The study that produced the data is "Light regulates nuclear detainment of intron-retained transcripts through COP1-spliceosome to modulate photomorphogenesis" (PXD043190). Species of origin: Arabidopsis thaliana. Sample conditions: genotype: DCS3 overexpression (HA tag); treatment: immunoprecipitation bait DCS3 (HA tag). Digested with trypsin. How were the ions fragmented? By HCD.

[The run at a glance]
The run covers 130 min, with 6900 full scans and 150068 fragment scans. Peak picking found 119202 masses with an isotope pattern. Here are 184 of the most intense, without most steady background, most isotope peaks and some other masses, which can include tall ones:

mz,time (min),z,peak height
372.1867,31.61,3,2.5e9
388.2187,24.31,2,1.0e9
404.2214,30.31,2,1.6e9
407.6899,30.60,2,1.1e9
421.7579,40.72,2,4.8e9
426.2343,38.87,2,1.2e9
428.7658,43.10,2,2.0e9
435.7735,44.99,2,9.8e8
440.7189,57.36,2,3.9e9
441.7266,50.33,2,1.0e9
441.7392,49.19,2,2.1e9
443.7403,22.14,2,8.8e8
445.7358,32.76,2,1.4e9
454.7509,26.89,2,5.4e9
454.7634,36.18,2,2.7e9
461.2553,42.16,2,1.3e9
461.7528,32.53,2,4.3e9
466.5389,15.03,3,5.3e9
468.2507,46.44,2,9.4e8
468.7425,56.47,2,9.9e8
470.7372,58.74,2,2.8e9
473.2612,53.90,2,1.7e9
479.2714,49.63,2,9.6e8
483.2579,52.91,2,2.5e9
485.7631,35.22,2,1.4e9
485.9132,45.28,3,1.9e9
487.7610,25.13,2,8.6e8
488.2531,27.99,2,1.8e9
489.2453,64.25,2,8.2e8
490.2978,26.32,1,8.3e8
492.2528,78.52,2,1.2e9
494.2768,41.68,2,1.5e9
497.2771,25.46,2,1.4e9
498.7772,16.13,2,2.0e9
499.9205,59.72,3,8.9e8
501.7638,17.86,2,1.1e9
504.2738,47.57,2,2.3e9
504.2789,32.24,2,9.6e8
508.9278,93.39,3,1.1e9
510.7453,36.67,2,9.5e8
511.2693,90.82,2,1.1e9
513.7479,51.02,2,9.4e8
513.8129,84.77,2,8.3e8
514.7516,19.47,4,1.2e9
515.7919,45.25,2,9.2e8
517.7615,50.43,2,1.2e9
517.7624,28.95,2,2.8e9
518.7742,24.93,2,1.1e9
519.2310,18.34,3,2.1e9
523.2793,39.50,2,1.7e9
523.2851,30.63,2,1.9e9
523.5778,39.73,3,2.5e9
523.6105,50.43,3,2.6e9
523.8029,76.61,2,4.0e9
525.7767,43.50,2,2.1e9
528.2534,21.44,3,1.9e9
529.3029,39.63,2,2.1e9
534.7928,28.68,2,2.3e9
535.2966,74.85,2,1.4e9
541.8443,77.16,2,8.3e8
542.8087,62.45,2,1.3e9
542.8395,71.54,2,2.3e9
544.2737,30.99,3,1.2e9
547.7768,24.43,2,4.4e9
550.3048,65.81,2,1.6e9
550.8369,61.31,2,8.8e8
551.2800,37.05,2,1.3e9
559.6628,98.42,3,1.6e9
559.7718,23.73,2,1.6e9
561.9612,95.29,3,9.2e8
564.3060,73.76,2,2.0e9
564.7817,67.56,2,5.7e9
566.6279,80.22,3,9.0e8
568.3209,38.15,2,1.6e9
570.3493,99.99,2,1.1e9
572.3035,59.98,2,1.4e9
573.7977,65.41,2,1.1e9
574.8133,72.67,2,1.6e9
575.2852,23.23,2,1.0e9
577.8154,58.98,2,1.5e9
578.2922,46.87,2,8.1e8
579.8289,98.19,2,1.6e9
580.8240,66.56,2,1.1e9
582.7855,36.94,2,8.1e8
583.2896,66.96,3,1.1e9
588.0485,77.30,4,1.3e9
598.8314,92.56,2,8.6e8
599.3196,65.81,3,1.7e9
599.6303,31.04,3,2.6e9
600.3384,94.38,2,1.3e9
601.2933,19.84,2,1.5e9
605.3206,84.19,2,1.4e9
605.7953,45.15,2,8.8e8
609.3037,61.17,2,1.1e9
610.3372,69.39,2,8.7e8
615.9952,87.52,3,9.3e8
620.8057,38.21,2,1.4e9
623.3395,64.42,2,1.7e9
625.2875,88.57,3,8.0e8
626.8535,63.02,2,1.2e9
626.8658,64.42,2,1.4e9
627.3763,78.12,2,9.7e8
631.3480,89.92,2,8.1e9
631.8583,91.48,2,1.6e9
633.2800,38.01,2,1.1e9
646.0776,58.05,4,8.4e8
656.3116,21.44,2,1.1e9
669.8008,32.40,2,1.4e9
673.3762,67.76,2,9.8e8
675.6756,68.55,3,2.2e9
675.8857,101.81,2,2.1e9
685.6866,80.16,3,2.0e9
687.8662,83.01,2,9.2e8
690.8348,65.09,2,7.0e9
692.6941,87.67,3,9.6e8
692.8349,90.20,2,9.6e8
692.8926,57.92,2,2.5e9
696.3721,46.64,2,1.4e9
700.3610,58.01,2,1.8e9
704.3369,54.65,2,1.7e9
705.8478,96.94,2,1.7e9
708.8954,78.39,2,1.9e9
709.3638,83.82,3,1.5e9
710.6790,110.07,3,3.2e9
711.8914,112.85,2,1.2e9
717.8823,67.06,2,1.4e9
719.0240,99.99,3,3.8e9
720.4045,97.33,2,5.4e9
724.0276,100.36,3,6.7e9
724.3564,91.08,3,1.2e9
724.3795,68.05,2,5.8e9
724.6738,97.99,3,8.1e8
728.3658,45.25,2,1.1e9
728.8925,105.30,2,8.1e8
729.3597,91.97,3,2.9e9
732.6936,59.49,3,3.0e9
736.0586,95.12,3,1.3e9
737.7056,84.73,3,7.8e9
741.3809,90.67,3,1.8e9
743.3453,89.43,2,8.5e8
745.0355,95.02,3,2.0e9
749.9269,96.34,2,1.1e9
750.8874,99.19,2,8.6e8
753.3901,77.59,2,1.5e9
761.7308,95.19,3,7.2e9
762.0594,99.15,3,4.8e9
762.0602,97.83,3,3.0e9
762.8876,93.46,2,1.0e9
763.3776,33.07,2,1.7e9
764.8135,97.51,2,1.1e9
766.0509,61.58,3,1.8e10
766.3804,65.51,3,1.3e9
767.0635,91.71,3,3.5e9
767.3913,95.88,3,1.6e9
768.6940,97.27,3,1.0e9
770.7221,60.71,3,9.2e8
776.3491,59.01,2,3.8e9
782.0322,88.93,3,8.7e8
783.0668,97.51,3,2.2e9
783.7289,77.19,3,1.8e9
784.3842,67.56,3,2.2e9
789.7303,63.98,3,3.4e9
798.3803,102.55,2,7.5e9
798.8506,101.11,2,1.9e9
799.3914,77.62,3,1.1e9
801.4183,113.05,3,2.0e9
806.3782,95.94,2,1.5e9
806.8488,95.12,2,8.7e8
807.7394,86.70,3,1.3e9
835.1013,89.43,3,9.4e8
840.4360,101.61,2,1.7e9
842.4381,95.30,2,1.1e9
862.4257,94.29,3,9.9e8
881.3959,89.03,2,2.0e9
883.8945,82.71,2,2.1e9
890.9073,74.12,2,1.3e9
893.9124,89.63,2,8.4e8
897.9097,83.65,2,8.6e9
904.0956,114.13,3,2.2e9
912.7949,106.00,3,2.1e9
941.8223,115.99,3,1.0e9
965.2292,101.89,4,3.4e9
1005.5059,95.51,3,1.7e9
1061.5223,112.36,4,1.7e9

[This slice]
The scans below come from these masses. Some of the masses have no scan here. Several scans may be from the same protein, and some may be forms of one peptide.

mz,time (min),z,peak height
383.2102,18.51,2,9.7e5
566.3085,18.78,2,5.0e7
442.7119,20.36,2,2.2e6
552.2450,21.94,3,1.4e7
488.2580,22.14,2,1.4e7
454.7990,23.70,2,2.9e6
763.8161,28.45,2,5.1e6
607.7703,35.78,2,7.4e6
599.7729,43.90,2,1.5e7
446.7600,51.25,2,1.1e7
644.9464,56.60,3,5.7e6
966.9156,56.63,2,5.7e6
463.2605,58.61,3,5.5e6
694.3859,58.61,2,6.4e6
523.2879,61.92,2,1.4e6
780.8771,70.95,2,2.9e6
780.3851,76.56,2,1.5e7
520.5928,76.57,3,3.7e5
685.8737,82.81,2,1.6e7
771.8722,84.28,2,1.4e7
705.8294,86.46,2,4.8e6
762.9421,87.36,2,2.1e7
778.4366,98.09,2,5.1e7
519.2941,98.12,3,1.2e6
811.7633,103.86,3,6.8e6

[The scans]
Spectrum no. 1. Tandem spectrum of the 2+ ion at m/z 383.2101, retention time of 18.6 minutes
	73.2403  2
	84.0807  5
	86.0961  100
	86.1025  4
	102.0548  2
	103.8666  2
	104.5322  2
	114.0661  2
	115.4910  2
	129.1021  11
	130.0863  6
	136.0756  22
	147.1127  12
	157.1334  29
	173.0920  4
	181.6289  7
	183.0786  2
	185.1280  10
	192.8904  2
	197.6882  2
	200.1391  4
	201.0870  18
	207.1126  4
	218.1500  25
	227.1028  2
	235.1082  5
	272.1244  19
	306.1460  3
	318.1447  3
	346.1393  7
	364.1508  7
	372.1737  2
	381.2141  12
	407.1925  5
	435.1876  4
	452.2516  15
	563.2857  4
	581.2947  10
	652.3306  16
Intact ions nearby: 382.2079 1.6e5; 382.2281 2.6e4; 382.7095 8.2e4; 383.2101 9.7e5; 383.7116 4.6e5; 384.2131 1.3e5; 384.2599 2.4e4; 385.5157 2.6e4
Fragment annotation: 84.0807: imm(K-NH3); 86.0961: imm(L/I); 102.0548: imm(E); 129.1021: y1-H2O; 130.0863: y1-NH3; 136.0756: imm(Y); 147.1127: y1; 157.1334: a2; 173.0920: int. AE-CO; 183.0786: int. AE-H2O; 185.1280: b2; 200.1391: y2-H2O; 201.0870: int. AE; 207.1126: int. AY-CO; 218.1500: y2; 235.1082: int. AY; 272.1244: int. AEA; 306.1460: int. AYA; 346.1393: int. EAY-H2O; 364.1508: int. EAY; 381.2141: y3; 435.1876: int. AEAY; 452.2516: y4; 563.2857: y5-H2O; 581.2947: y5; 652.3306: y6
Possible peptides:
* LAEAYAK (confidence 95%)
Source protein: Putative ion channel POLLUX-like 1 (At5g02940, Q8VZM7)

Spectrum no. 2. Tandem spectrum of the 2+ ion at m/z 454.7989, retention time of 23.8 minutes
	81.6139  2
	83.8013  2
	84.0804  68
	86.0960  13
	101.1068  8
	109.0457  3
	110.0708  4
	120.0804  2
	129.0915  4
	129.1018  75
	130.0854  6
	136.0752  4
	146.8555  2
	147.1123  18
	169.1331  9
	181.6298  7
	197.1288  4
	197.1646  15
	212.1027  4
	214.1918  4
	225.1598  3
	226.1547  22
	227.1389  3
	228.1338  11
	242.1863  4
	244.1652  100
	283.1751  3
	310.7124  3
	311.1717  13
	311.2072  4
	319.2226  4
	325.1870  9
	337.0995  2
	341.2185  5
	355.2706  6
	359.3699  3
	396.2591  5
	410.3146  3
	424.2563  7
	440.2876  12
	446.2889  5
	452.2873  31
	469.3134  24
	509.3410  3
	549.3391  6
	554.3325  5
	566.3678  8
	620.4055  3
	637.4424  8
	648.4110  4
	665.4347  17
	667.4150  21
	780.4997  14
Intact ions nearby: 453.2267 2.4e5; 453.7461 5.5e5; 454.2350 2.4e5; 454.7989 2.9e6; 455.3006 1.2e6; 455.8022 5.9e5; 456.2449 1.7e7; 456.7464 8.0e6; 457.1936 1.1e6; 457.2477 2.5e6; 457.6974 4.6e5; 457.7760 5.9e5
Fragment annotation: 84.0804: imm(K-NH3); 86.0960: imm(L/I); 101.1068: a1; 129.1018: y1-H2O; 130.0854: y1-NH3; 147.1123: y1; 169.1331: int. PV-CO; 197.1288: int. PV; 212.1027: int. NP; 214.1918: a2; 225.1598: b2-NH3; 226.1547: b4-H2O^2+; 227.1389: y2-NH3; 228.1338: int. IN; 242.1863: b2; 244.1652: y2; 311.1717: int. NPV; 325.1870: int. INP; 341.2185: int. IIN; 355.2706: b3; 424.2563: int. INPV; 440.2876: y4; 446.2889: prec-NH3^2+; 452.2873: b4-NH3; 469.3134: b4; 549.3391: b5-NH3; 554.3325: y5; 566.3678: b5; 637.4424: a6; 648.4110: b6-NH3; 665.4347: b6; 667.4150: y6; 780.4997: y7
Possible peptides:
* KIINPVPK (confidence 99%)
Source protein: Putative ion channel POLLUX-like 1 (At5g02940, Q8VZM7)

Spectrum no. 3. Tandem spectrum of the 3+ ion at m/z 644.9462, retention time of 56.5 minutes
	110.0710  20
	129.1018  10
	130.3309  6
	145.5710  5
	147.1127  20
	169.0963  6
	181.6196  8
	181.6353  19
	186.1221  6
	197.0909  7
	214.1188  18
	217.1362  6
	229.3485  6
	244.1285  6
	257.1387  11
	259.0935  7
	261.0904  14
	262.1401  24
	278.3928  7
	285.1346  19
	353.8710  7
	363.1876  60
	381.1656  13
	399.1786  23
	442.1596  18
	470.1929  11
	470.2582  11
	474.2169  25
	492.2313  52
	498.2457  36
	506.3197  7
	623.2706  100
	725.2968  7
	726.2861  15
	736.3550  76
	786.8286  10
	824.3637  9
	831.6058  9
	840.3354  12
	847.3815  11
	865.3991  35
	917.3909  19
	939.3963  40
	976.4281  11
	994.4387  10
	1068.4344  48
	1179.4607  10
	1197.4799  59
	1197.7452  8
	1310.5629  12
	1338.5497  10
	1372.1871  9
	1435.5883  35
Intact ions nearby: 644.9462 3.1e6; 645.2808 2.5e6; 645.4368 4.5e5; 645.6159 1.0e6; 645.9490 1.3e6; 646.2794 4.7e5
Fragment annotation: 110.0710: imm(H); 129.1018: y1-H2O; 147.1127: y1; 186.1221: a2; 197.0909: b2-NH3; 214.1188: b2; 244.1285: y2-H2O; 257.1387: int. FH-CO; 259.0935: int. EE; 261.0904: int. ME; 262.1401: y2; 285.1346: int. FH; 363.1876: y3; 399.1786: int. NFH; 442.1596: int. PNDD; 474.2169: y4-H2O; 492.2313: y4; 498.2457: b4; 623.2706: y5; 736.3550: y6; 786.8286: y13^2+; 824.3637: b7; 847.3815: y7-H2O; 865.3991: y7; 917.3909: y15^2+; 939.3963: b8; 976.4281: y8-H2O; 994.4387: y8; 1068.4344: b9; 1179.4607: b10-H2O; 1197.4799: b10; 1310.5629: b11; 1435.5883: y12
Possible peptides:
* VNFHPNDDEELMETDK (confidence 99%)
Source protein: Putative ion channel POLLUX-like 1 (At5g02940, Q8VZM7)

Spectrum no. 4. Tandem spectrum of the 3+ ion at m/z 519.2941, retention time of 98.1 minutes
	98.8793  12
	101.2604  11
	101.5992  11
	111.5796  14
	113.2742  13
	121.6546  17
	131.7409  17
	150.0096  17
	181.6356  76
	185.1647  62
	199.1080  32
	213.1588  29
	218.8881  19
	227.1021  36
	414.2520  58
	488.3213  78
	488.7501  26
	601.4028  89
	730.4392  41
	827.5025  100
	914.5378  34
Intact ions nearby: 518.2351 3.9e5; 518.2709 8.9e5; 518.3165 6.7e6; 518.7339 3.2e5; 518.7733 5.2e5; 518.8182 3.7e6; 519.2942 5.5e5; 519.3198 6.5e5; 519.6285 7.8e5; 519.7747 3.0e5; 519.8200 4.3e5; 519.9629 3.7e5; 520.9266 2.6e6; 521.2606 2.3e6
Fragment annotation: 185.1647: a2; 199.1080: int. PE-CO; 213.1588: b2; 227.1021: int. PE; 414.2520: y7^2+; 488.3213: y4; 601.4028: y5; 730.4392: y6; 827.5025: y7; 914.5378: y8
Possible peptides:
* VLDSGGLSPELSILR (confidence 90%)
Source protein: Protein transport protein SEC31 homolog B (SEC31B, Q8L611)

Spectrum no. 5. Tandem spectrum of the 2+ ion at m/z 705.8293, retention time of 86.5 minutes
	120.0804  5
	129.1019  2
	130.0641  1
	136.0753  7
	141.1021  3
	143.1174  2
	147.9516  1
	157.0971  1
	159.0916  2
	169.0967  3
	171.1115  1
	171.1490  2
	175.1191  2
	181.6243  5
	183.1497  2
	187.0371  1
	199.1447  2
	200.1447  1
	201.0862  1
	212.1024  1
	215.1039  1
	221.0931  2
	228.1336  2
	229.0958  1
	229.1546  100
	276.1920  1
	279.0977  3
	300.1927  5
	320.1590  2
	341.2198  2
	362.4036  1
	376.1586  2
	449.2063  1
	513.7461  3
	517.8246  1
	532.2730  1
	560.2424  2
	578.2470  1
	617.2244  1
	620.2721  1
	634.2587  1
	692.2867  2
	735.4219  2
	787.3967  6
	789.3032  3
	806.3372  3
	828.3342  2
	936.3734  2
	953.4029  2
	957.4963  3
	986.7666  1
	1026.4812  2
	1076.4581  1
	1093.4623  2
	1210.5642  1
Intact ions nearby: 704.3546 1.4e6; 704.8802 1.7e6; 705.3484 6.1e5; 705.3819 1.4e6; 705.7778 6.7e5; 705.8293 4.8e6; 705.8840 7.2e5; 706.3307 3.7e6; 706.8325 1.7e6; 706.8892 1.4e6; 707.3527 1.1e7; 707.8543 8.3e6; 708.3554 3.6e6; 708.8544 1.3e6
Fragment annotation: 120.0804: imm(F); 129.1019: int. GV-CO; 136.0753: imm(Y); 141.1021: int. AP-CO; 157.0971: int. GV; 169.0967: int. AP; 221.0931: b2; 229.0958: int. NN; 229.1546: y2; 300.1927: y3; 320.1590: b3; 449.2063: b4; 560.2424: b5-H2O; 578.2470: b5; 692.2867: b6; 789.3032: b7-NH3; 806.3372: b7; 936.3734: b8-NH3; 953.4029: b8; 1093.4623: b10-H2O
Possible peptides:
* YGVEENNFGTAPL (confidence 99%)
Source protein: Protein transport protein SEC31 homolog B (SEC31B, Q8L611)

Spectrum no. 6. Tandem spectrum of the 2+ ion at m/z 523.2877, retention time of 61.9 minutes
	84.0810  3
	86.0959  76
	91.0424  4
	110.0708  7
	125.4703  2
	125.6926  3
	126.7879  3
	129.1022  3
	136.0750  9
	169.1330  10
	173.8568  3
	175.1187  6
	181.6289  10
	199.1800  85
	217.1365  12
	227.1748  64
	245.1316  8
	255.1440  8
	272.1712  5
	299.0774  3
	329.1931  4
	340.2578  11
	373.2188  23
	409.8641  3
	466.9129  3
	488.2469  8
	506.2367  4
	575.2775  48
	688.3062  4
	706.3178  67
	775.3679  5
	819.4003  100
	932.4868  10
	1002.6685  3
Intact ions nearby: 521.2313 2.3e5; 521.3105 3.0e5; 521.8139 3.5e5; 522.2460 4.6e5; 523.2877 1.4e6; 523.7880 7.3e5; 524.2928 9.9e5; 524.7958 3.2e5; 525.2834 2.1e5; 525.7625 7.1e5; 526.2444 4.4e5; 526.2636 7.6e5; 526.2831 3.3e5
Fragment annotation: 86.0959: imm(L/I); 175.1187: y1; 199.1800: a2; 217.1365: int. LM-CO; 227.1748: b2; 245.1316: int. LM; 255.1440: y2-NH3; 272.1712: y2; 340.2578: b3; 373.2188: y3; 488.2469: y4; 575.2775: y5; 688.3062: y6-H2O; 706.3178: y6; 819.4003: y7; 932.4868: y8
Possible peptides:
* LLLMSDTPR (confidence 99%)
Source protein: Putative ion channel POLLUX-like 1 (At5g02940, Q8VZM7) (or a close relative)

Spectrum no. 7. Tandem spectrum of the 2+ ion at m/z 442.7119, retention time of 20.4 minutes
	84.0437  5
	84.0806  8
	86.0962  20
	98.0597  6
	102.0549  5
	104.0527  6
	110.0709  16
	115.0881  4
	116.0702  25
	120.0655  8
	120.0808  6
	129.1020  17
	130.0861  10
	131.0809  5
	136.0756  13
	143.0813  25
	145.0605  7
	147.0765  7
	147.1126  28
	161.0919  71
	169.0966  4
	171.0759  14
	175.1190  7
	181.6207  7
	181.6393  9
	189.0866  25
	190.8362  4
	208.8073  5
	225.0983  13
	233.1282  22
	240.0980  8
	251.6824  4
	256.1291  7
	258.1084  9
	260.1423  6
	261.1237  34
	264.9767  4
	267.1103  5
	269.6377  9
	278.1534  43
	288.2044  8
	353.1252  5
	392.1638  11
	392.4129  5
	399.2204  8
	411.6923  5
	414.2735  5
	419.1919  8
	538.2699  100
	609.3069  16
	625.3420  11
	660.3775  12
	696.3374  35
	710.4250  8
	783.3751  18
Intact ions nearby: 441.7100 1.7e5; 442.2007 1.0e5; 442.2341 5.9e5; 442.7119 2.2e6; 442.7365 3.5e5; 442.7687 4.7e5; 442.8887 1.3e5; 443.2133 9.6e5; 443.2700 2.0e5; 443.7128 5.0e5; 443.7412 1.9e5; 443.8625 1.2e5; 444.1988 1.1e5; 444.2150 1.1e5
Fragment annotation: 84.0806: imm(K-NH3); 104.0527: imm(M); 129.1020: y1-H2O; 130.0861: y1-NH3; 136.0756: imm(Y); 147.1126: y1; 161.0919: a2; 169.0966: int. AP; 171.0759: b2-H2O; 189.0866: b2; 256.1291: int. SAP; 258.1084: b3-H2O; 260.1423: y2-H2O; 261.1237: y2-NH3; 269.6377: y4^2+; 278.1534: y2; 392.1638: int. PYM; 419.1919: int. SAPY; 538.2699: y4; 609.3069: y5; 696.3374: y6; 783.3751: y7
Possible peptides:
* TSSAPYMK (confidence 99%)
Source protein: Protein transport protein SEC31 homolog B (SEC31B, Q8L611)

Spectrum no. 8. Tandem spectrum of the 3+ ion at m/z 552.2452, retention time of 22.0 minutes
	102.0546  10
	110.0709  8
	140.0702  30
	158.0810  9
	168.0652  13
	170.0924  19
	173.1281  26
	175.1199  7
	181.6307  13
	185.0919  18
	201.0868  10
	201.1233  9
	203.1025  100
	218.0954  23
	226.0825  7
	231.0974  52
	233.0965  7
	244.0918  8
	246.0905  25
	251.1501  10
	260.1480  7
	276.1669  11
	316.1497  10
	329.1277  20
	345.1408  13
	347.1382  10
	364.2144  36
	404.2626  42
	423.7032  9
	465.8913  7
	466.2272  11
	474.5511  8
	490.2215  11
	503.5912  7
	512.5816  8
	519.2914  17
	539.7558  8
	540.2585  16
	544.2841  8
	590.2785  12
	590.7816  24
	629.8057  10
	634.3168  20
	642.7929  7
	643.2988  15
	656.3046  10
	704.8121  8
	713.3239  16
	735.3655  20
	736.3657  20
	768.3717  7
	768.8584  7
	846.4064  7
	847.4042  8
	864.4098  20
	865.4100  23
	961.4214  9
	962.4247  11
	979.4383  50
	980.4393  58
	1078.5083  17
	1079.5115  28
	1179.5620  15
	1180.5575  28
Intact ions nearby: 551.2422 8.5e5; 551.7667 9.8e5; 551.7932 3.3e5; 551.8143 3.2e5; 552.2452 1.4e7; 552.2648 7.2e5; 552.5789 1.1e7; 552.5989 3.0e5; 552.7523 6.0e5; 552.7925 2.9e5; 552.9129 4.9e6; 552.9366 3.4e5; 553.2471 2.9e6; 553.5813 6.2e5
Fragment annotation: 102.0546: imm(E); 203.1025: a2; 231.0974: b2; 260.1480: y4^2+; 316.1497: int. TVD; 329.1277: int. NMT-H2O; 345.1408: b3; 347.1382: int. NMT; 404.2626: y3; 423.7032: y7-H2O^2+; 490.2215: y8^2+; 519.2914: y4; 539.7558: y9^2+; 590.2785: y10^2+; 634.3168: y5; 735.3655: y6; 846.4064: y7-H2O; 864.4098: y7; 961.4214: y8-H2O; 979.4383: y8; 980.4393: y8 13C; 1078.5083: y9; 1179.5620: y10
Possible peptides:
* TENMTVDETDDTRK (confidence 99%)
Source protein: Putative ion channel POLLUX-like 1 (At5g02940, Q8VZM7)

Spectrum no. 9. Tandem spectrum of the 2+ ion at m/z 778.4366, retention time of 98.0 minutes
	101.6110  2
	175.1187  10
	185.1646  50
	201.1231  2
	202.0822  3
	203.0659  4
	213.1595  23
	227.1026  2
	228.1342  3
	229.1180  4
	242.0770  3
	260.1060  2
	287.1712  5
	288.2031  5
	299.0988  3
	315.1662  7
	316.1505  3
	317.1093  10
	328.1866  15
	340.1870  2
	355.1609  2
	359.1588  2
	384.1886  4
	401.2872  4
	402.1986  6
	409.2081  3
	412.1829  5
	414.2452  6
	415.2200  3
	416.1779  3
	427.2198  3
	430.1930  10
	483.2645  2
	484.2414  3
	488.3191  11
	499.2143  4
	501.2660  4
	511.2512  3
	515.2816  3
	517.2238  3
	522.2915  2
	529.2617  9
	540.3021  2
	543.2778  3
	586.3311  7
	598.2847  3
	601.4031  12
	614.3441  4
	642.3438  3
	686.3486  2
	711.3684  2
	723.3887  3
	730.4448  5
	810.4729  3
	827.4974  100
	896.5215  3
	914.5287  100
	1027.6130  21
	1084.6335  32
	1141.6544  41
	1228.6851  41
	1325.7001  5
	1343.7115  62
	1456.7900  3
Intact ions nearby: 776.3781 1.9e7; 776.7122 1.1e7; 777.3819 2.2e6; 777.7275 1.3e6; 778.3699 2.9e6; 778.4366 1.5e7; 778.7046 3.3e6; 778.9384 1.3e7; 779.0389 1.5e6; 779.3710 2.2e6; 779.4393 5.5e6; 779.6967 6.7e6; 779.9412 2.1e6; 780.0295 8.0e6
The same neutral mass as scan 4, at another charge and at about the same time. The peaks in common include scan 4's b2, y4, y5, y6, y7 and y8.
Fragment annotation: 175.1187: y1; 185.1646: a2; 201.1231: int. LS; 202.0822: int. SGG; 203.0659: int. DS; 213.1595: b2; 227.1026: int. PE; 228.1342: int. GGL; 229.1180: int. LD; 288.2031: y2; 315.1662: int. SGGL; 316.1505: int. LDS; 317.1093: int. DSGG; 328.1866: b3; 340.1870: int. PEL; 401.2872: y3; 415.2200: b4; 427.2198: int. LSPE; 488.3191: y4; 501.2660: a6; 511.2512: b6-H2O; 529.2617: b6; 540.3021: int. PELSI; 601.4031: y5; 642.3438: b7; 711.3684: b8-H2O; 730.4448: y6; 810.4729: y7-NH3; 827.4974: y7; 896.5215: y8-H2O; 914.5287: y8; 1027.6130: y9; 1084.6335: y10; 1141.6544: y11; 1228.6851: y12; 1325.7001: y13-H2O; 1343.7115: y13; 1456.7900: y14
Possible peptides:
* VLDSGGLSPELSILR (confidence 99%)
Source protein: Protein transport protein SEC31 homolog B (SEC31B, Q8L611)

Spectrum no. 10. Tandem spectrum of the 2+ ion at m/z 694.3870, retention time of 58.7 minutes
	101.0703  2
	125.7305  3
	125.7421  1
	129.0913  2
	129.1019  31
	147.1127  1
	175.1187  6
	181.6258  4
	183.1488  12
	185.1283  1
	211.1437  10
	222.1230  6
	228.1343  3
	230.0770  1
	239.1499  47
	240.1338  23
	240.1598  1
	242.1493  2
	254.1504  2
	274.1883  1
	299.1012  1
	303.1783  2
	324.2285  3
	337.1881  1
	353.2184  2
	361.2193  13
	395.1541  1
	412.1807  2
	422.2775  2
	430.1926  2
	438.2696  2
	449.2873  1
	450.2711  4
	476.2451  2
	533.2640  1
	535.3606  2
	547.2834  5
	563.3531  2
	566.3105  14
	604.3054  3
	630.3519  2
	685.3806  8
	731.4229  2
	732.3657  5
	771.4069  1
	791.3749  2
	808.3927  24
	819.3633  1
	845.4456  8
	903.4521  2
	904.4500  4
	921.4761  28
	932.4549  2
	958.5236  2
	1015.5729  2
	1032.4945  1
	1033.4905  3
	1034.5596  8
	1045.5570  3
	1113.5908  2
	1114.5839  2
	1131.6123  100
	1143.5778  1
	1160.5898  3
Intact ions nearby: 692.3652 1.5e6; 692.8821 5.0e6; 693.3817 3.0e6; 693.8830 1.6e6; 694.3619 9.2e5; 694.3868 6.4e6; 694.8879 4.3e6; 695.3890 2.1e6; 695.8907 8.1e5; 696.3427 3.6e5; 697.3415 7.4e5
Fragment annotation: 101.0703: a1; 175.1187: y1; 183.1488: int. PI-CO; 211.1437: int. PI; 228.1343: int. IN; 239.1499: b2-H2O; 240.1338: b2-NH3; 274.1883: y2; 324.2285: int. PII; 337.1881: b3-NH3; 361.2193: y3; 438.2696: int. PIIN; 449.2873: b4-H2O; 450.2711: b4-NH3; 476.2451: y4; 547.2834: y5; 563.3531: b5-NH3; 566.3105: y10^2+; 630.3519: y11^2+; 685.3806: prec-H2O^2+; 808.3927: y7; 904.4500: y8-NH3; 921.4761: y8; 1034.5596: y9; 1114.5839: b10; 1131.6123: y10
Possible peptides:
* QKPIINFADSVR (confidence 99%)
Source protein: Protein transport protein SEC31 homolog B (SEC31B, Q8L611)

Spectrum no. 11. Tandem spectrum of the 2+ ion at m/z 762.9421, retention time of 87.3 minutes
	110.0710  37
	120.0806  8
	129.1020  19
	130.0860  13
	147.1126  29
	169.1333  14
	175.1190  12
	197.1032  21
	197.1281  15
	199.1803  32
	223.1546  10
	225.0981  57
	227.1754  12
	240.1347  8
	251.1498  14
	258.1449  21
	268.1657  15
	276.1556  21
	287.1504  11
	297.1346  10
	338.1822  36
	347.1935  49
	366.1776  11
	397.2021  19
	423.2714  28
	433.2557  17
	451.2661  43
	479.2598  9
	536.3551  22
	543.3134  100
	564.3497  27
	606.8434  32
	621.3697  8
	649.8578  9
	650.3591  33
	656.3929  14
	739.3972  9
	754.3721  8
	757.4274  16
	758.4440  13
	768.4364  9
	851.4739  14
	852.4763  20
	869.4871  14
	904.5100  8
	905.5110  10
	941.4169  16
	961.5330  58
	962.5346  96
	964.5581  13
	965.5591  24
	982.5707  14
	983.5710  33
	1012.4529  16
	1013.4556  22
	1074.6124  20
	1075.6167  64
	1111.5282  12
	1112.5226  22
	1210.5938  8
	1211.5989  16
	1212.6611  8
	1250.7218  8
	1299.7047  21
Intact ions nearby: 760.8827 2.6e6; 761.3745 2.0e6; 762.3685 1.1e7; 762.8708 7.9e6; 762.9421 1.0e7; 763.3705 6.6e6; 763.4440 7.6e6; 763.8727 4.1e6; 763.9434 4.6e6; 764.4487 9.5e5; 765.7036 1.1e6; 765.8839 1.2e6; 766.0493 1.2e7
Fragment annotation: 110.0710: imm(H); 120.0806: imm(F); 129.1020: y1-H2O; 130.0860: y1-NH3; 147.1126: y1; 169.1333: int. PV-CO; 197.1032: int. SH-CO; 197.1281: int. PV; 199.1803: a2; 223.1546: int. HL-CO; 225.0981: int. SH; 227.1754: b2; 251.1498: int. HL; 258.1449: y2-H2O; 268.1657: int. PVA; 276.1556: y2; 338.1822: int. ISH; 347.1935: y3; 423.2714: a4; 433.2557: b4-H2O; 451.2661: b4; 536.3551: a5; 543.3134: y5; 564.3497: b5; 621.3697: b6; 649.8578: y12^2+; 656.3929: y6; 768.4364: b7; 851.4739: b8-H2O; 869.4871: b8; 904.5100: y8; 961.5330: y9; 964.5581: b9-H2O; 982.5707: b9; 1074.6124: y10
Possible peptides:
* LISHLGFTLPVAEK (confidence 99%)
Source protein: Protein transport protein SEC31 homolog B (SEC31B, Q8L611)

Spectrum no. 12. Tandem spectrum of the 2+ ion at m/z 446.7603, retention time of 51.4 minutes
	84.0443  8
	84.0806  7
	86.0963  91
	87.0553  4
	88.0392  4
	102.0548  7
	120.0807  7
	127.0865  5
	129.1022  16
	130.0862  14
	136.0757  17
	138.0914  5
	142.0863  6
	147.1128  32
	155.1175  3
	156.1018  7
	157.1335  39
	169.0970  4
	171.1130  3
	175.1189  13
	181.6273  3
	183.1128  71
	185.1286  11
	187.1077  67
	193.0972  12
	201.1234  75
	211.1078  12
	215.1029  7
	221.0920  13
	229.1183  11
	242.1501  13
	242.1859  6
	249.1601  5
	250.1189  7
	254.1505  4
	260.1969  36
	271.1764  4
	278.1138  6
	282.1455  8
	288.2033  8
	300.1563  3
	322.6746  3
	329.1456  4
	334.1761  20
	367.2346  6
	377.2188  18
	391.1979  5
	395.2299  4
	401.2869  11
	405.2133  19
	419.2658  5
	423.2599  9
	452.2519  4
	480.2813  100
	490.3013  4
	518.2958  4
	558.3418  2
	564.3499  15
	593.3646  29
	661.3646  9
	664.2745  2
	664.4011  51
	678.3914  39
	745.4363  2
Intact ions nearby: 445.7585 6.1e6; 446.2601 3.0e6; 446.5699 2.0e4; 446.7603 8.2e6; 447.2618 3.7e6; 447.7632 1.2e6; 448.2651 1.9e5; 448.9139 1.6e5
Fragment annotation: 84.0443: imm(E-H2O); 84.0806: imm(K-NH3); 86.0963: imm(L/I); 102.0548: a1; 129.1022: y1-H2O; 130.0862: y1-NH3; 136.0757: imm(Y); 147.1128: y1; 157.1335: int. AI-CO; 171.1130: int. VA; 185.1286: int. AI; 193.0972: int. GY-CO; 201.1234: a2; 211.1078: b2-H2O; 221.0920: int. GY; 229.1183: b2; 242.1501: int. AIG; 242.1859: y2-H2O; 260.1969: y2; 282.1455: b3-H2O; 300.1563: b3; 334.1761: int. IGY; 395.2299: b4-H2O; 405.2133: int. AIGY; 423.2599: y3; 452.2519: b5-H2O; 480.2813: y4; 593.3646: y5; 664.4011: y6
Possible peptides:
* EVAIGYIK (confidence 99%)
Source protein: Putative ion channel POLLUX-like 1 (At5g02940, Q8VZM7) (or a close relative)

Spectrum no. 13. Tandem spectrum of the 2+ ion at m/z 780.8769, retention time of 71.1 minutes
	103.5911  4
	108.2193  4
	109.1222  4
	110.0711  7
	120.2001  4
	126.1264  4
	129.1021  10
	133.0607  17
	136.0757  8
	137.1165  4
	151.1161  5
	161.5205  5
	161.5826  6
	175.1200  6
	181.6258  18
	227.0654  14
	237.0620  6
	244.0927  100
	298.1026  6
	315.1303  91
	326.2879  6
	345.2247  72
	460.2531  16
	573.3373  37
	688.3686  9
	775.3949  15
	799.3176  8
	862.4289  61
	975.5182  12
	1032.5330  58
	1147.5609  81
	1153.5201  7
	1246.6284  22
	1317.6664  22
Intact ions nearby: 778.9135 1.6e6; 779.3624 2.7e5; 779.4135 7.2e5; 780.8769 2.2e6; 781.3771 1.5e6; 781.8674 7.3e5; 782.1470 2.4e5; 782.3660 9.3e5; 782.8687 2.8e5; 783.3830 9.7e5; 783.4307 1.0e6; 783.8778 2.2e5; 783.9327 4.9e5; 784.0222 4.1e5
Fragment annotation: 175.1200: y1; 227.0654: b2-NH3; 244.0927: b2; 298.1026: b3-NH3; 315.1303: b3; 345.2247: y3; 460.2531: y4; 573.3373: y5; 688.3686: y6; 775.3949: y7; 862.4289: y8; 975.5182: y9; 1032.5330: y10; 1147.5609: y11; 1246.6284: y12; 1317.6664: y13
Possible peptides:
* DQAVDGLSSDLN[Deamidated]GIR (confidence 99%)
Source protein: Protein transport protein SEC31 homolog B (SEC31B, Q8L611)

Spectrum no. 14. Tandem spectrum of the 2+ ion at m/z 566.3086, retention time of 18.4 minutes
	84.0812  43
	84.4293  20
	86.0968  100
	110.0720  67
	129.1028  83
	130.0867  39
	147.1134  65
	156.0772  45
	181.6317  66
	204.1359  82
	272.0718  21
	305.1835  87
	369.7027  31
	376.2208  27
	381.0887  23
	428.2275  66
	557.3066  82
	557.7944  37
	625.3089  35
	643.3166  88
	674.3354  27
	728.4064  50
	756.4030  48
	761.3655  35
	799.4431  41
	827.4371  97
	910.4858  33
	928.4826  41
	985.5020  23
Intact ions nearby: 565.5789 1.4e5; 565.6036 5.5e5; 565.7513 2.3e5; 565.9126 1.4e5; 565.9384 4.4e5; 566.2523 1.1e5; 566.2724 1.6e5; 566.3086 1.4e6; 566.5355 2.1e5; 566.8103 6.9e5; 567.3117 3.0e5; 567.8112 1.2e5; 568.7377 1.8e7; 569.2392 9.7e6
Fragment annotation: 84.0812: imm(K-NH3); 86.0968: imm(L/I); 129.1028: y1-H2O; 130.0867: y1-NH3; 147.1134: y1; 204.1359: y2; 305.1835: y3; 369.7027: b7-H2O^2+; 376.2208: y4; 428.2275: b4; 557.3066: prec-H2O^2+; 557.7944: prec-NH3^2+; 625.3089: b6-H2O; 643.3166: b6; 728.4064: a7; 756.4030: b7; 799.4431: a8; 827.4371: b8; 910.4858: b9-H2O; 928.4826: b9; 985.5020: b10
Possible peptides:
* RGVDQSIATGK (confidence 99%)
Source protein: Putative ion channel POLLUX-like 1 (At5g02940, Q8VZM7)

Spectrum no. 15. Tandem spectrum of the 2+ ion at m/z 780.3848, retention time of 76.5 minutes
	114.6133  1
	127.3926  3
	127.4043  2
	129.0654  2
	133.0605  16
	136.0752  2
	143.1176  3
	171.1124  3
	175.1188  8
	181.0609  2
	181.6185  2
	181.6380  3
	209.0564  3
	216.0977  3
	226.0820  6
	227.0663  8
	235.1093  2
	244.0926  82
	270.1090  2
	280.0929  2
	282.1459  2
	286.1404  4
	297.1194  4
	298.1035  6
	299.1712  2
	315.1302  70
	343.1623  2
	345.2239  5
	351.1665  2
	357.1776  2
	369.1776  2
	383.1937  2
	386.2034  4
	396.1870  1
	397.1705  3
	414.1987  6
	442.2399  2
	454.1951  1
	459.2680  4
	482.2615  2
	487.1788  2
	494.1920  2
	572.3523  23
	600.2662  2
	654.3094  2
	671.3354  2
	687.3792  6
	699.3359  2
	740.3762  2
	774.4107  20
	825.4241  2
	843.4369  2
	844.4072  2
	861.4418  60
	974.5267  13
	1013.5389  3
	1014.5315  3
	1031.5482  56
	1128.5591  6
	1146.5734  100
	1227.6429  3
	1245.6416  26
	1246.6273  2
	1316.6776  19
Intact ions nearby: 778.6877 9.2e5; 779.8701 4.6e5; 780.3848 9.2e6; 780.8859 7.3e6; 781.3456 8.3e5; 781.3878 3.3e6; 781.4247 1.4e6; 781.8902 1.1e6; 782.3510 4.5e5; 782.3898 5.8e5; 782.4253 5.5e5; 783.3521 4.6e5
Relative to scan 13, the neutral mass is about 0.98 Da lighter. Shared peaks include scan 13's b2, b3, y1 and y3. Moved by the same mass: scan 13's y4 to 459.2680, y5 to 572.3523, y6 to 687.3792, y7 to 774.4107, y8 to 861.4418.
Fragment annotation: 143.1176: int. AV-CO; 171.1124: int. AV; 175.1188: y1; 216.0977: a2; 226.0820: b2-H2O; 227.0663: b2-NH3; 244.0926: b2; 286.1404: int. AVD; 297.1194: b3-H2O; 298.1035: b3-NH3; 299.1712: int. QAV; 315.1302: b3; 343.1623: int. DLN; 345.2239: y3; 386.2034: a4; 396.1870: b4-H2O; 397.1705: b4-NH3; 414.1987: b4; 442.2399: y4-NH3; 459.2680: y4; 572.3523: y5; 671.3354: a7; 687.3792: y6; 699.3359: b7; 774.4107: y7; 843.4369: y8-H2O; 861.4418: y8; 974.5267: y9; 1013.5389: y10-H2O; 1031.5482: y10; 1128.5591: y11-H2O; 1146.5734: y11; 1227.6429: y12-H2O; 1245.6416: y12; 1316.6776: y13
Possible peptides:
* DQAVDGLSSDLNGIR (confidence 99%)
Source protein: Protein transport protein SEC31 homolog B (SEC31B, Q8L611)

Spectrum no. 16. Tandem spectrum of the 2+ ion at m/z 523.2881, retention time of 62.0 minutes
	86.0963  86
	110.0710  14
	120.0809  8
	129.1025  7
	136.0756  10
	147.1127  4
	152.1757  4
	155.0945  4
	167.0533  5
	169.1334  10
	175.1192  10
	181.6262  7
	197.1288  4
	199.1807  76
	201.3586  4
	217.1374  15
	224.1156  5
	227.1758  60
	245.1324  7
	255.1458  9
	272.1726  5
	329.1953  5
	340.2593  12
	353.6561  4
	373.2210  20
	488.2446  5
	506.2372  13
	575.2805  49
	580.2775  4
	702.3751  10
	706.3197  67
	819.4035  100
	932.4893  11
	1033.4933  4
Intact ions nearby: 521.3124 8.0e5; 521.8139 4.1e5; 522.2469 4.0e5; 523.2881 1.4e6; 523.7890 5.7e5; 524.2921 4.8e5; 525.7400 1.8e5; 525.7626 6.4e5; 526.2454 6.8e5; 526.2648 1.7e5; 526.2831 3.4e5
Same precursor as scan 6 and at about the same time. The peaks in common include scan 6's y1, y2, y3, y4, y5, y6, y7 and y8.
Fragment annotation: 86.0963: imm(L/I); 175.1192: y1; 199.1807: a2; 217.1374: int. LM-CO; 227.1758: b2; 245.1324: int. LM; 255.1458: y2-NH3; 272.1726: y2; 340.2593: b3; 373.2210: y3; 488.2446: y4; 575.2805: y5; 706.3197: y6; 819.4035: y7; 932.4893: y8
Possible peptides:
* LLLMSDTPR (confidence 99%)
Source protein: Putative ion channel POLLUX-like 1 (At5g02940, Q8VZM7) (or a close relative)

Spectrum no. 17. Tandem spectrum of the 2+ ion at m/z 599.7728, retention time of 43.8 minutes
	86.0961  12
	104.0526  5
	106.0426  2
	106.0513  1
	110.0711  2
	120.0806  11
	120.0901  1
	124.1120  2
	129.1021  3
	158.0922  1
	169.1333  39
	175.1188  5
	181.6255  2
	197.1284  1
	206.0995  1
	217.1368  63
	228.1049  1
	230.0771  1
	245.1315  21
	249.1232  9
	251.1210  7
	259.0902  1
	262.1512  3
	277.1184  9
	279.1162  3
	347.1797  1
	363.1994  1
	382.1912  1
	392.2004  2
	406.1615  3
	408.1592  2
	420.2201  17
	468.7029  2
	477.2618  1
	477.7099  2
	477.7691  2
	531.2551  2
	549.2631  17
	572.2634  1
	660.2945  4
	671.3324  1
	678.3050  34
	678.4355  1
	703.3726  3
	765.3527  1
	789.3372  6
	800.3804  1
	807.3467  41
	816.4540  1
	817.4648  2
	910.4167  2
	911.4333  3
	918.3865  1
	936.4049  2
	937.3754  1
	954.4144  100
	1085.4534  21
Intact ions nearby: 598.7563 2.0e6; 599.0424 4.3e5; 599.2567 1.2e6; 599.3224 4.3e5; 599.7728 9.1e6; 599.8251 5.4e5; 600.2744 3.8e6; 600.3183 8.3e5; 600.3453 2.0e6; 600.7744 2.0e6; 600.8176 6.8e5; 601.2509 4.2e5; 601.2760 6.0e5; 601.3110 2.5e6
Fragment annotation: 86.0961: imm(L/I); 104.0526: imm(M); 120.0806: imm(F); 158.0922: y1-NH3; 175.1188: y1; 217.1368: a2; 245.1315: b2; 249.1232: int. FE-CO; 251.1210: int. MF-CO; 259.0902: int. EE; 262.1512: y2; 277.1184: int. FE; 279.1162: int. MF; 363.1994: y3; 392.2004: b3; 406.1615: int. FEE; 408.1592: int. MFE; 420.2201: y4; 468.7029: y8-H2O^2+; 477.7099: y8^2+; 531.2551: y5-H2O; 549.2631: y5; 660.2945: y6-H2O; 678.3050: y6; 789.3372: y7-H2O; 807.3467: y7; 936.4049: y8-H2O; 954.4144: y8; 1085.4534: y9
Possible peptides:
* IMFEEEGTSR (confidence 99%)
Source protein: Protein transport protein SEC31 homolog B (SEC31B, Q8L611)

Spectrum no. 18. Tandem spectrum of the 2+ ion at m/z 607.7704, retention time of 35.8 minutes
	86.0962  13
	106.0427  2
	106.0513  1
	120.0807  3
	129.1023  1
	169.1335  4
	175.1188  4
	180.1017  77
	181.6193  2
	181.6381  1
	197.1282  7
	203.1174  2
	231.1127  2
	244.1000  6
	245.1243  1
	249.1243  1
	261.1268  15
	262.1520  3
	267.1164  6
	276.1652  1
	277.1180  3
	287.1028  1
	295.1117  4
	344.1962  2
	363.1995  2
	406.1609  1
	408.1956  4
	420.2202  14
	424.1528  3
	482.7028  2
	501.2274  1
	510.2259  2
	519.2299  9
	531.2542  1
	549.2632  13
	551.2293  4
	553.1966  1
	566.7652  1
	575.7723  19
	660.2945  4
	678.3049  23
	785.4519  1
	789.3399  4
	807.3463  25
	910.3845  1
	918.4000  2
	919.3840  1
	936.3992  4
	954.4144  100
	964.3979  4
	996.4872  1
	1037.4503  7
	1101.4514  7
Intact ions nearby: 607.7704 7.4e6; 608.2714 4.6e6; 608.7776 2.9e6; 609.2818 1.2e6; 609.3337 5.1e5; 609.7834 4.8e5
Compared with scan 17, this peptide measures about 16.00 Da heavier. Shared peaks include that scan's y1, y2, y3, y4, y5, y6, y7 and y8. Shifted by that mass: that scan's b2 to 261.1268, b3 to 408.1956, y9 to 1101.4514.
Fragment annotation: 86.0962: imm(L/I); 120.0807: imm(F); 175.1188: y1; 197.1282: b2-CH4SO; 245.1243: y2-NH3; 249.1243: int. FE-CO; 261.1268: b2; 262.1520: y2; 267.1164: int. M[Oxidation]F-CO; 277.1180: int. FE; 295.1117: int. M[Oxidation]F; 344.1962: b3-CH4SO; 363.1995: y3; 406.1609: int. FEE; 408.1956: b3; 420.2202: y4; 424.1528: int. M[Oxidation]FE; 519.2299: b4-H2O; 531.2542: y5-H2O; 549.2632: y5; 551.2293: y9^2+; 553.1966: int. M[Oxidation]FEE; 575.7723: prec-CH4SO^2+; 660.2945: y6-H2O; 678.3049: y6; 789.3399: y7-H2O; 807.3463: y7; 936.3992: y8-H2O; 954.4144: y8; 1037.4503: y9-CH4SO; 1101.4514: y9
Possible peptides:
* IM[Oxidation]FEEEGTSR (confidence 99%)
Source protein: Protein transport protein SEC31 homolog B (SEC31B, Q8L611)

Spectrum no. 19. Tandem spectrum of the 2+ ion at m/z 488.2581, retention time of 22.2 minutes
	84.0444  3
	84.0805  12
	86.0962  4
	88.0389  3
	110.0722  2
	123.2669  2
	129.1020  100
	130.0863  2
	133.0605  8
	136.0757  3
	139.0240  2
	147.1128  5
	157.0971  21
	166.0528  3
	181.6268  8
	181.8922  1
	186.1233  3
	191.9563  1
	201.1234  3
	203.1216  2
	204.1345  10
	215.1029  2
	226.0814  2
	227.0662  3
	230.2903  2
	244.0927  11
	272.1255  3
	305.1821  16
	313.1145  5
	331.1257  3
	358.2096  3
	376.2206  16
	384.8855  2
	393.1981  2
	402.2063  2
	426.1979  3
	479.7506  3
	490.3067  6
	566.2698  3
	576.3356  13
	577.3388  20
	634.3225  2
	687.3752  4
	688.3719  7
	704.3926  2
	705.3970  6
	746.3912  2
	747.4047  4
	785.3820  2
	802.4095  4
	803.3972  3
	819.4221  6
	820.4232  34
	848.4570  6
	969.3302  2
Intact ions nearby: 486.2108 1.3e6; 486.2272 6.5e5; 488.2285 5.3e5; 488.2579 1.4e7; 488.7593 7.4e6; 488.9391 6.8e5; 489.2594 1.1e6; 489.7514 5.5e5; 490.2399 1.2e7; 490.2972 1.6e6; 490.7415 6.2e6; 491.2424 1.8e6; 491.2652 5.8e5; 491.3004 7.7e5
Against scan 14, this peptide measures about 156.10 Da lighter. The peaks in common include scan 14's y1, y2, y3 and y4. Shifted by that mass: scan 14's b4 to 272.1255 (b3 here).
Fragment annotation: 84.0444: imm(Q-NH3); 84.0805: imm(K-NH3); 86.0962: imm(L/I); 88.0389: imm(D); 129.1020: a2; 130.0863: y1-NH3; 147.1128: y1; 157.0971: b2; 186.1233: y2-H2O; 201.1234: int. SI; 204.1345: y2; 215.1029: int. VD; 244.0927: int. DQ; 272.1255: b3; 305.1821: y3; 313.1145: int. DQS-H2O; 331.1257: int. DQS; 358.2096: y4-H2O; 376.2206: y4; 479.7506: prec-NH3^2+; 576.3356: y6; 704.3926: y7; 819.4221: y8
Possible peptides:
* GVDQSIATGK (confidence 99%)
Source protein: Putative ion channel POLLUX-like 1 (At5g02940, Q8VZM7)

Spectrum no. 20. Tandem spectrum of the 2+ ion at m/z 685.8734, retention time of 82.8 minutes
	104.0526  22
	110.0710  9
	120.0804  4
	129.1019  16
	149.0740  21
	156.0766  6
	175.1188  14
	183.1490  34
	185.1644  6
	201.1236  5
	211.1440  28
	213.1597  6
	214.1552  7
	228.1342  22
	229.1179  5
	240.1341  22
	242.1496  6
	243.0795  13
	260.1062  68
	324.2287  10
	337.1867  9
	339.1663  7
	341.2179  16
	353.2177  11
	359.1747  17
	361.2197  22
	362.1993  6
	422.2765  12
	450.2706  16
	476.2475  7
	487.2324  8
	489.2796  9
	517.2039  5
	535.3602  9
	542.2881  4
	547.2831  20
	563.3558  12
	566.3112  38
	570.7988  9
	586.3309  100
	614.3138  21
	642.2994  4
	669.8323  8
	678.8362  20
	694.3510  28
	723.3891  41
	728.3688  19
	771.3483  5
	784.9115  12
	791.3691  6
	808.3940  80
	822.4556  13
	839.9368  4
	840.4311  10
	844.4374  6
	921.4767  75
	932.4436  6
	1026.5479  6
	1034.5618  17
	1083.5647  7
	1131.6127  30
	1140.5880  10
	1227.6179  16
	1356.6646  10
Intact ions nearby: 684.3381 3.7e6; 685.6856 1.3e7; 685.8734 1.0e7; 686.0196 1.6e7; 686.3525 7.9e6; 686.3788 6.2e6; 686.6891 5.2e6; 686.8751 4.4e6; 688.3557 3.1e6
Relative to scan 10, the neutral mass is about 17.03 Da lighter. Recurring here: scan 10's y3, y4, y5, y7, y8, y9, y10 and y10^2+.
Fragment annotation: 120.0804: imm(F); 175.1188: y1; 240.1341: b2; 324.2287: int. PII; 337.1867: b3; 339.1663: y6-NH3^2+; 341.2179: int. IIN; 361.2197: y3; 422.2765: a4; 450.2706: b4; 476.2475: y4; 535.3602: a5; 547.2831: y5; 563.3558: b5; 566.3112: y10^2+; 694.3510: y6; 791.3691: y7-NH3; 808.3940: y7; 921.4767: y8; 1034.5618: y9; 1131.6127: y10
Possible peptides:
* [Gln->pyro-Glu]-QKPIINFADSVR (confidence 99%)
Source protein: Protein transport protein SEC31 homolog B (SEC31B, Q8L611)

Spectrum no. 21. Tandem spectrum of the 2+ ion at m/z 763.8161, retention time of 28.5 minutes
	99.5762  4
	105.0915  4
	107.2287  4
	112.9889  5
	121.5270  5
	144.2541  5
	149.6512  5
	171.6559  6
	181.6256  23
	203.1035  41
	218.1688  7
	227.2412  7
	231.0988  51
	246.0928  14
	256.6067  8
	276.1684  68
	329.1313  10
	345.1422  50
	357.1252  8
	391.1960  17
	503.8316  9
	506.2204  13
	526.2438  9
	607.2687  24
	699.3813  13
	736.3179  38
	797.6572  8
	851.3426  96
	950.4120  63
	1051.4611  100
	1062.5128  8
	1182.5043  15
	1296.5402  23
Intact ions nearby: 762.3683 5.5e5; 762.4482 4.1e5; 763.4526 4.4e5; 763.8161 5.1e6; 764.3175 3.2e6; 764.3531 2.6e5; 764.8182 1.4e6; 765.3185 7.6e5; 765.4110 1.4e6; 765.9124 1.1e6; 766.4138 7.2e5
Against scan 8, this peptide measures about 128.10 Da lighter. The peaks in common include that scan's b2 and b3. Moved by the same mass: that scan's y3 to 276.1684 (y2 here), y4 to 391.1960 (y3 here), y5 to 506.2204 (y4 here), y6 to 607.2687 (y5 here), y7 to 736.3179 (y6 here).
Fragment annotation: 203.1035: a2; 231.0988: b2; 246.0928: int. NM; 276.1684: y2; 345.1422: b3; 391.1960: y3; 506.2204: y4; 607.2687: y5; 736.3179: y6; 851.3426: y7; 950.4120: y8; 1051.4611: y9; 1182.5043: y10; 1296.5402: y11
Possible peptides:
* TENMTVDETDDTR (confidence 99%)
Source protein: Putative ion channel POLLUX-like 1 (At5g02940, Q8VZM7)

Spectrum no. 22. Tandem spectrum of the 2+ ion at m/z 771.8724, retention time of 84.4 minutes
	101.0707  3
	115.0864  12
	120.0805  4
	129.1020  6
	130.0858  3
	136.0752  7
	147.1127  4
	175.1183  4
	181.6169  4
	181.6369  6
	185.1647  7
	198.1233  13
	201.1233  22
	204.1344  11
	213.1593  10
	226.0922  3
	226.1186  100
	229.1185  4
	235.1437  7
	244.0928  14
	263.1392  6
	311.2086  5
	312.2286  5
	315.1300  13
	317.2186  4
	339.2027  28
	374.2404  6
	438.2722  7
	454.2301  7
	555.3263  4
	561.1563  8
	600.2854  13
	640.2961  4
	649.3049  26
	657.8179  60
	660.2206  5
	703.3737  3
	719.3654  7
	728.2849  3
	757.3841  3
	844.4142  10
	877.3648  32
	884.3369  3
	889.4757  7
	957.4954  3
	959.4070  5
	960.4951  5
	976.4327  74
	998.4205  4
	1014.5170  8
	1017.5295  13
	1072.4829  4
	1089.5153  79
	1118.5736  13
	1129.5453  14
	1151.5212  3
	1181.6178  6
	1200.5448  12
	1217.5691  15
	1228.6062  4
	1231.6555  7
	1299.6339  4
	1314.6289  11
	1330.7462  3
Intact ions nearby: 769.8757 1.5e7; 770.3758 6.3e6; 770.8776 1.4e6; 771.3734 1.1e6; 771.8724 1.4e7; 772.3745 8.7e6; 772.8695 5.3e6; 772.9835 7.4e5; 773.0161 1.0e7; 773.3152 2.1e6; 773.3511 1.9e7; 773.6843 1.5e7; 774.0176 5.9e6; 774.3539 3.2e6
Fragment annotation: 101.0707: imm(Q); 175.1183: y1; 244.0928: b2; 315.1300: b3; 555.3263: y5; 757.3841: y7; 844.4142: y8; 957.4954: y9; 1014.5170: y10; 1129.5453: y11; 1228.6062: y12; 1299.6339: y13
Possible peptides:
* DQAVDGLSSDLN[Ammonia-loss]GIR (confidence 35%)
Source protein: Protein transport protein SEC31 homolog B (SEC31B, Q8L611), if the peptide is right

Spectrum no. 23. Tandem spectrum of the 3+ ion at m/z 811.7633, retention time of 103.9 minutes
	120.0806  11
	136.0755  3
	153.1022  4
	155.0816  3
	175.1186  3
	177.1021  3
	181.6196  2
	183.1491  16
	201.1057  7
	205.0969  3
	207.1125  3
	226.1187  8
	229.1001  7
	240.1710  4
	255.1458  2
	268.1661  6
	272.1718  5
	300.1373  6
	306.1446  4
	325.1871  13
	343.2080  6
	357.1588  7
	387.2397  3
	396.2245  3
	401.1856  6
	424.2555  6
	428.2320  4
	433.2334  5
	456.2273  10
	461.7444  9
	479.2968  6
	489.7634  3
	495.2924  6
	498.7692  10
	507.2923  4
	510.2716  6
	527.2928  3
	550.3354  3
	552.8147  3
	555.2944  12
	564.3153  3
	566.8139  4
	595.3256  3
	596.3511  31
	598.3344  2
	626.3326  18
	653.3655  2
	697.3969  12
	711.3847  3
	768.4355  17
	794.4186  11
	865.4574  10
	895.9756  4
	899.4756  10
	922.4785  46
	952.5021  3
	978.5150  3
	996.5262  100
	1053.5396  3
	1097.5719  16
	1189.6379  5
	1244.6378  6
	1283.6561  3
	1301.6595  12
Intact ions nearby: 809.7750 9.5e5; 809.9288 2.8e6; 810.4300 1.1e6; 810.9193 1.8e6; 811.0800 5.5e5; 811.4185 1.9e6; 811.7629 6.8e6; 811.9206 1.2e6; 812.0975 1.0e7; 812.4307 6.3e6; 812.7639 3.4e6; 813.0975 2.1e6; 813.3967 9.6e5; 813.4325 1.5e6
Fragment annotation: 120.0806: imm(F); 155.0816: int. GP; 175.1186: y1; 177.1021: int. GF-CO; 201.1057: a2; 205.0969: int. GF; 226.1187: int. PQ; 229.1001: b2; 255.1458: y2-NH3; 268.1661: int. VAP; 272.1718: y2; 300.1373: int. PMA; 306.1446: int. GFT; 325.1871: int. PQV; 343.2080: y3; 357.1588: b3; 401.1856: int. TPMA; 424.2555: int. PQVV; 428.2320: a4; 456.2273: b4; 489.7634: y10-H2O^2+; 495.2924: int. PQVVA; 498.7692: y10^2+; 507.2923: int. PAAGPI; 555.2944: b5; 596.3511: y6; 598.3344: a6; 626.3326: b6; 697.3969: y7; 768.4355: y8; 794.4186: b8; 865.4574: b9; 899.4756: y9; 922.4785: b10; 978.5150: y10-H2O; 996.5262: y10; 1097.5719: y11; 1189.6379: b13; 1244.6378: y12; 1283.6561: y13-H2O; 1301.6595: y13
Possible peptides:
* MPQVVAPAAGPIGFTPMATPGVAPR (confidence 98%)
Source protein: Protein transport protein SEC31 homolog B (SEC31B, Q8L611)

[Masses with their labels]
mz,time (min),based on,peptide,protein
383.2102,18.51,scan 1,LAEAYAK,At5g02940
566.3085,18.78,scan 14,RGVDQSIATGK,At5g02940
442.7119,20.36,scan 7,TSSAPYMK,SEC31B
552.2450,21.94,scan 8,TENMTVDETDDTRK,At5g02940
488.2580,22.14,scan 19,GVDQSIATGK,At5g02940
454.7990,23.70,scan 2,KIINPVPK,At5g02940
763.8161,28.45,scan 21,TENMTVDETDDTR,At5g02940
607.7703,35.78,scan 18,IM[Oxidation]FEEEGTSR,SEC31B
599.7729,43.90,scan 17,IMFEEEGTSR,SEC31B
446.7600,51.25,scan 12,EVAIGYIK,At5g02940 (or a close relative)
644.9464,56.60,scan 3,VNFHPNDDEELMETDK,At5g02940
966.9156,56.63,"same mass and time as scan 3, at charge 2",VNFHPNDDEELMETDK,At5g02940
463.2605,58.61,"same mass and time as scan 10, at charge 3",QKPIINFADSVR,SEC31B
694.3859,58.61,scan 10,QKPIINFADSVR,SEC31B
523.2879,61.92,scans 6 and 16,LLLMSDTPR,At5g02940 (or a close relative)
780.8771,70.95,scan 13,DQAVDGLSSDLN[Deamidated]GIR,SEC31B
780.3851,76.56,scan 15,DQAVDGLSSDLNGIR,SEC31B
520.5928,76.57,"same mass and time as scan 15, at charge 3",DQAVDGLSSDLNGIR,SEC31B
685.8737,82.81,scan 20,[Gln->pyro-Glu]-QKPIINFADSVR,SEC31B
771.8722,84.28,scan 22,DQAVDGLSSDLN[Ammonia-loss]GIR (only a guess),"SEC31B, if the peptide is right"
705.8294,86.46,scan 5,YGVEENNFGTAPL,SEC31B
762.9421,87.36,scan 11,LISHLGFTLPVAEK,SEC31B
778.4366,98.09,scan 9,VLDSGGLSPELSILR,SEC31B
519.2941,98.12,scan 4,VLDSGGLSPELSILR,SEC31B
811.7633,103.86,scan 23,MPQVVAPAAGPIGFTPMATPGVAPR,SEC31B

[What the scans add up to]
- Scans 1, 2, 3, 6, 8, 12, 14, 16, 19 and 21: 9 peptides of Putative ion channel POLLUX-like 1 (At5g02940, Q8VZM7). These scans cover residues 297-305, 311-317, 472-487, 505-518, 591-601, 769-776 and 780-787 of its 813 residues. 2 of the peptides could also come from a close relative.
- Scans 4, 5, 7, 9, 10, 11, 13, 15, 17, 18, 20 and 23: 8 peptides of Protein transport protein SEC31 homolog B (SEC31B, Q8L611). These scans cover residues 205-216, 342-354, 448-457, 460-488, 615-622, 763-777 and 934-958 of its 1104 residues. Scan 22 may belong here too.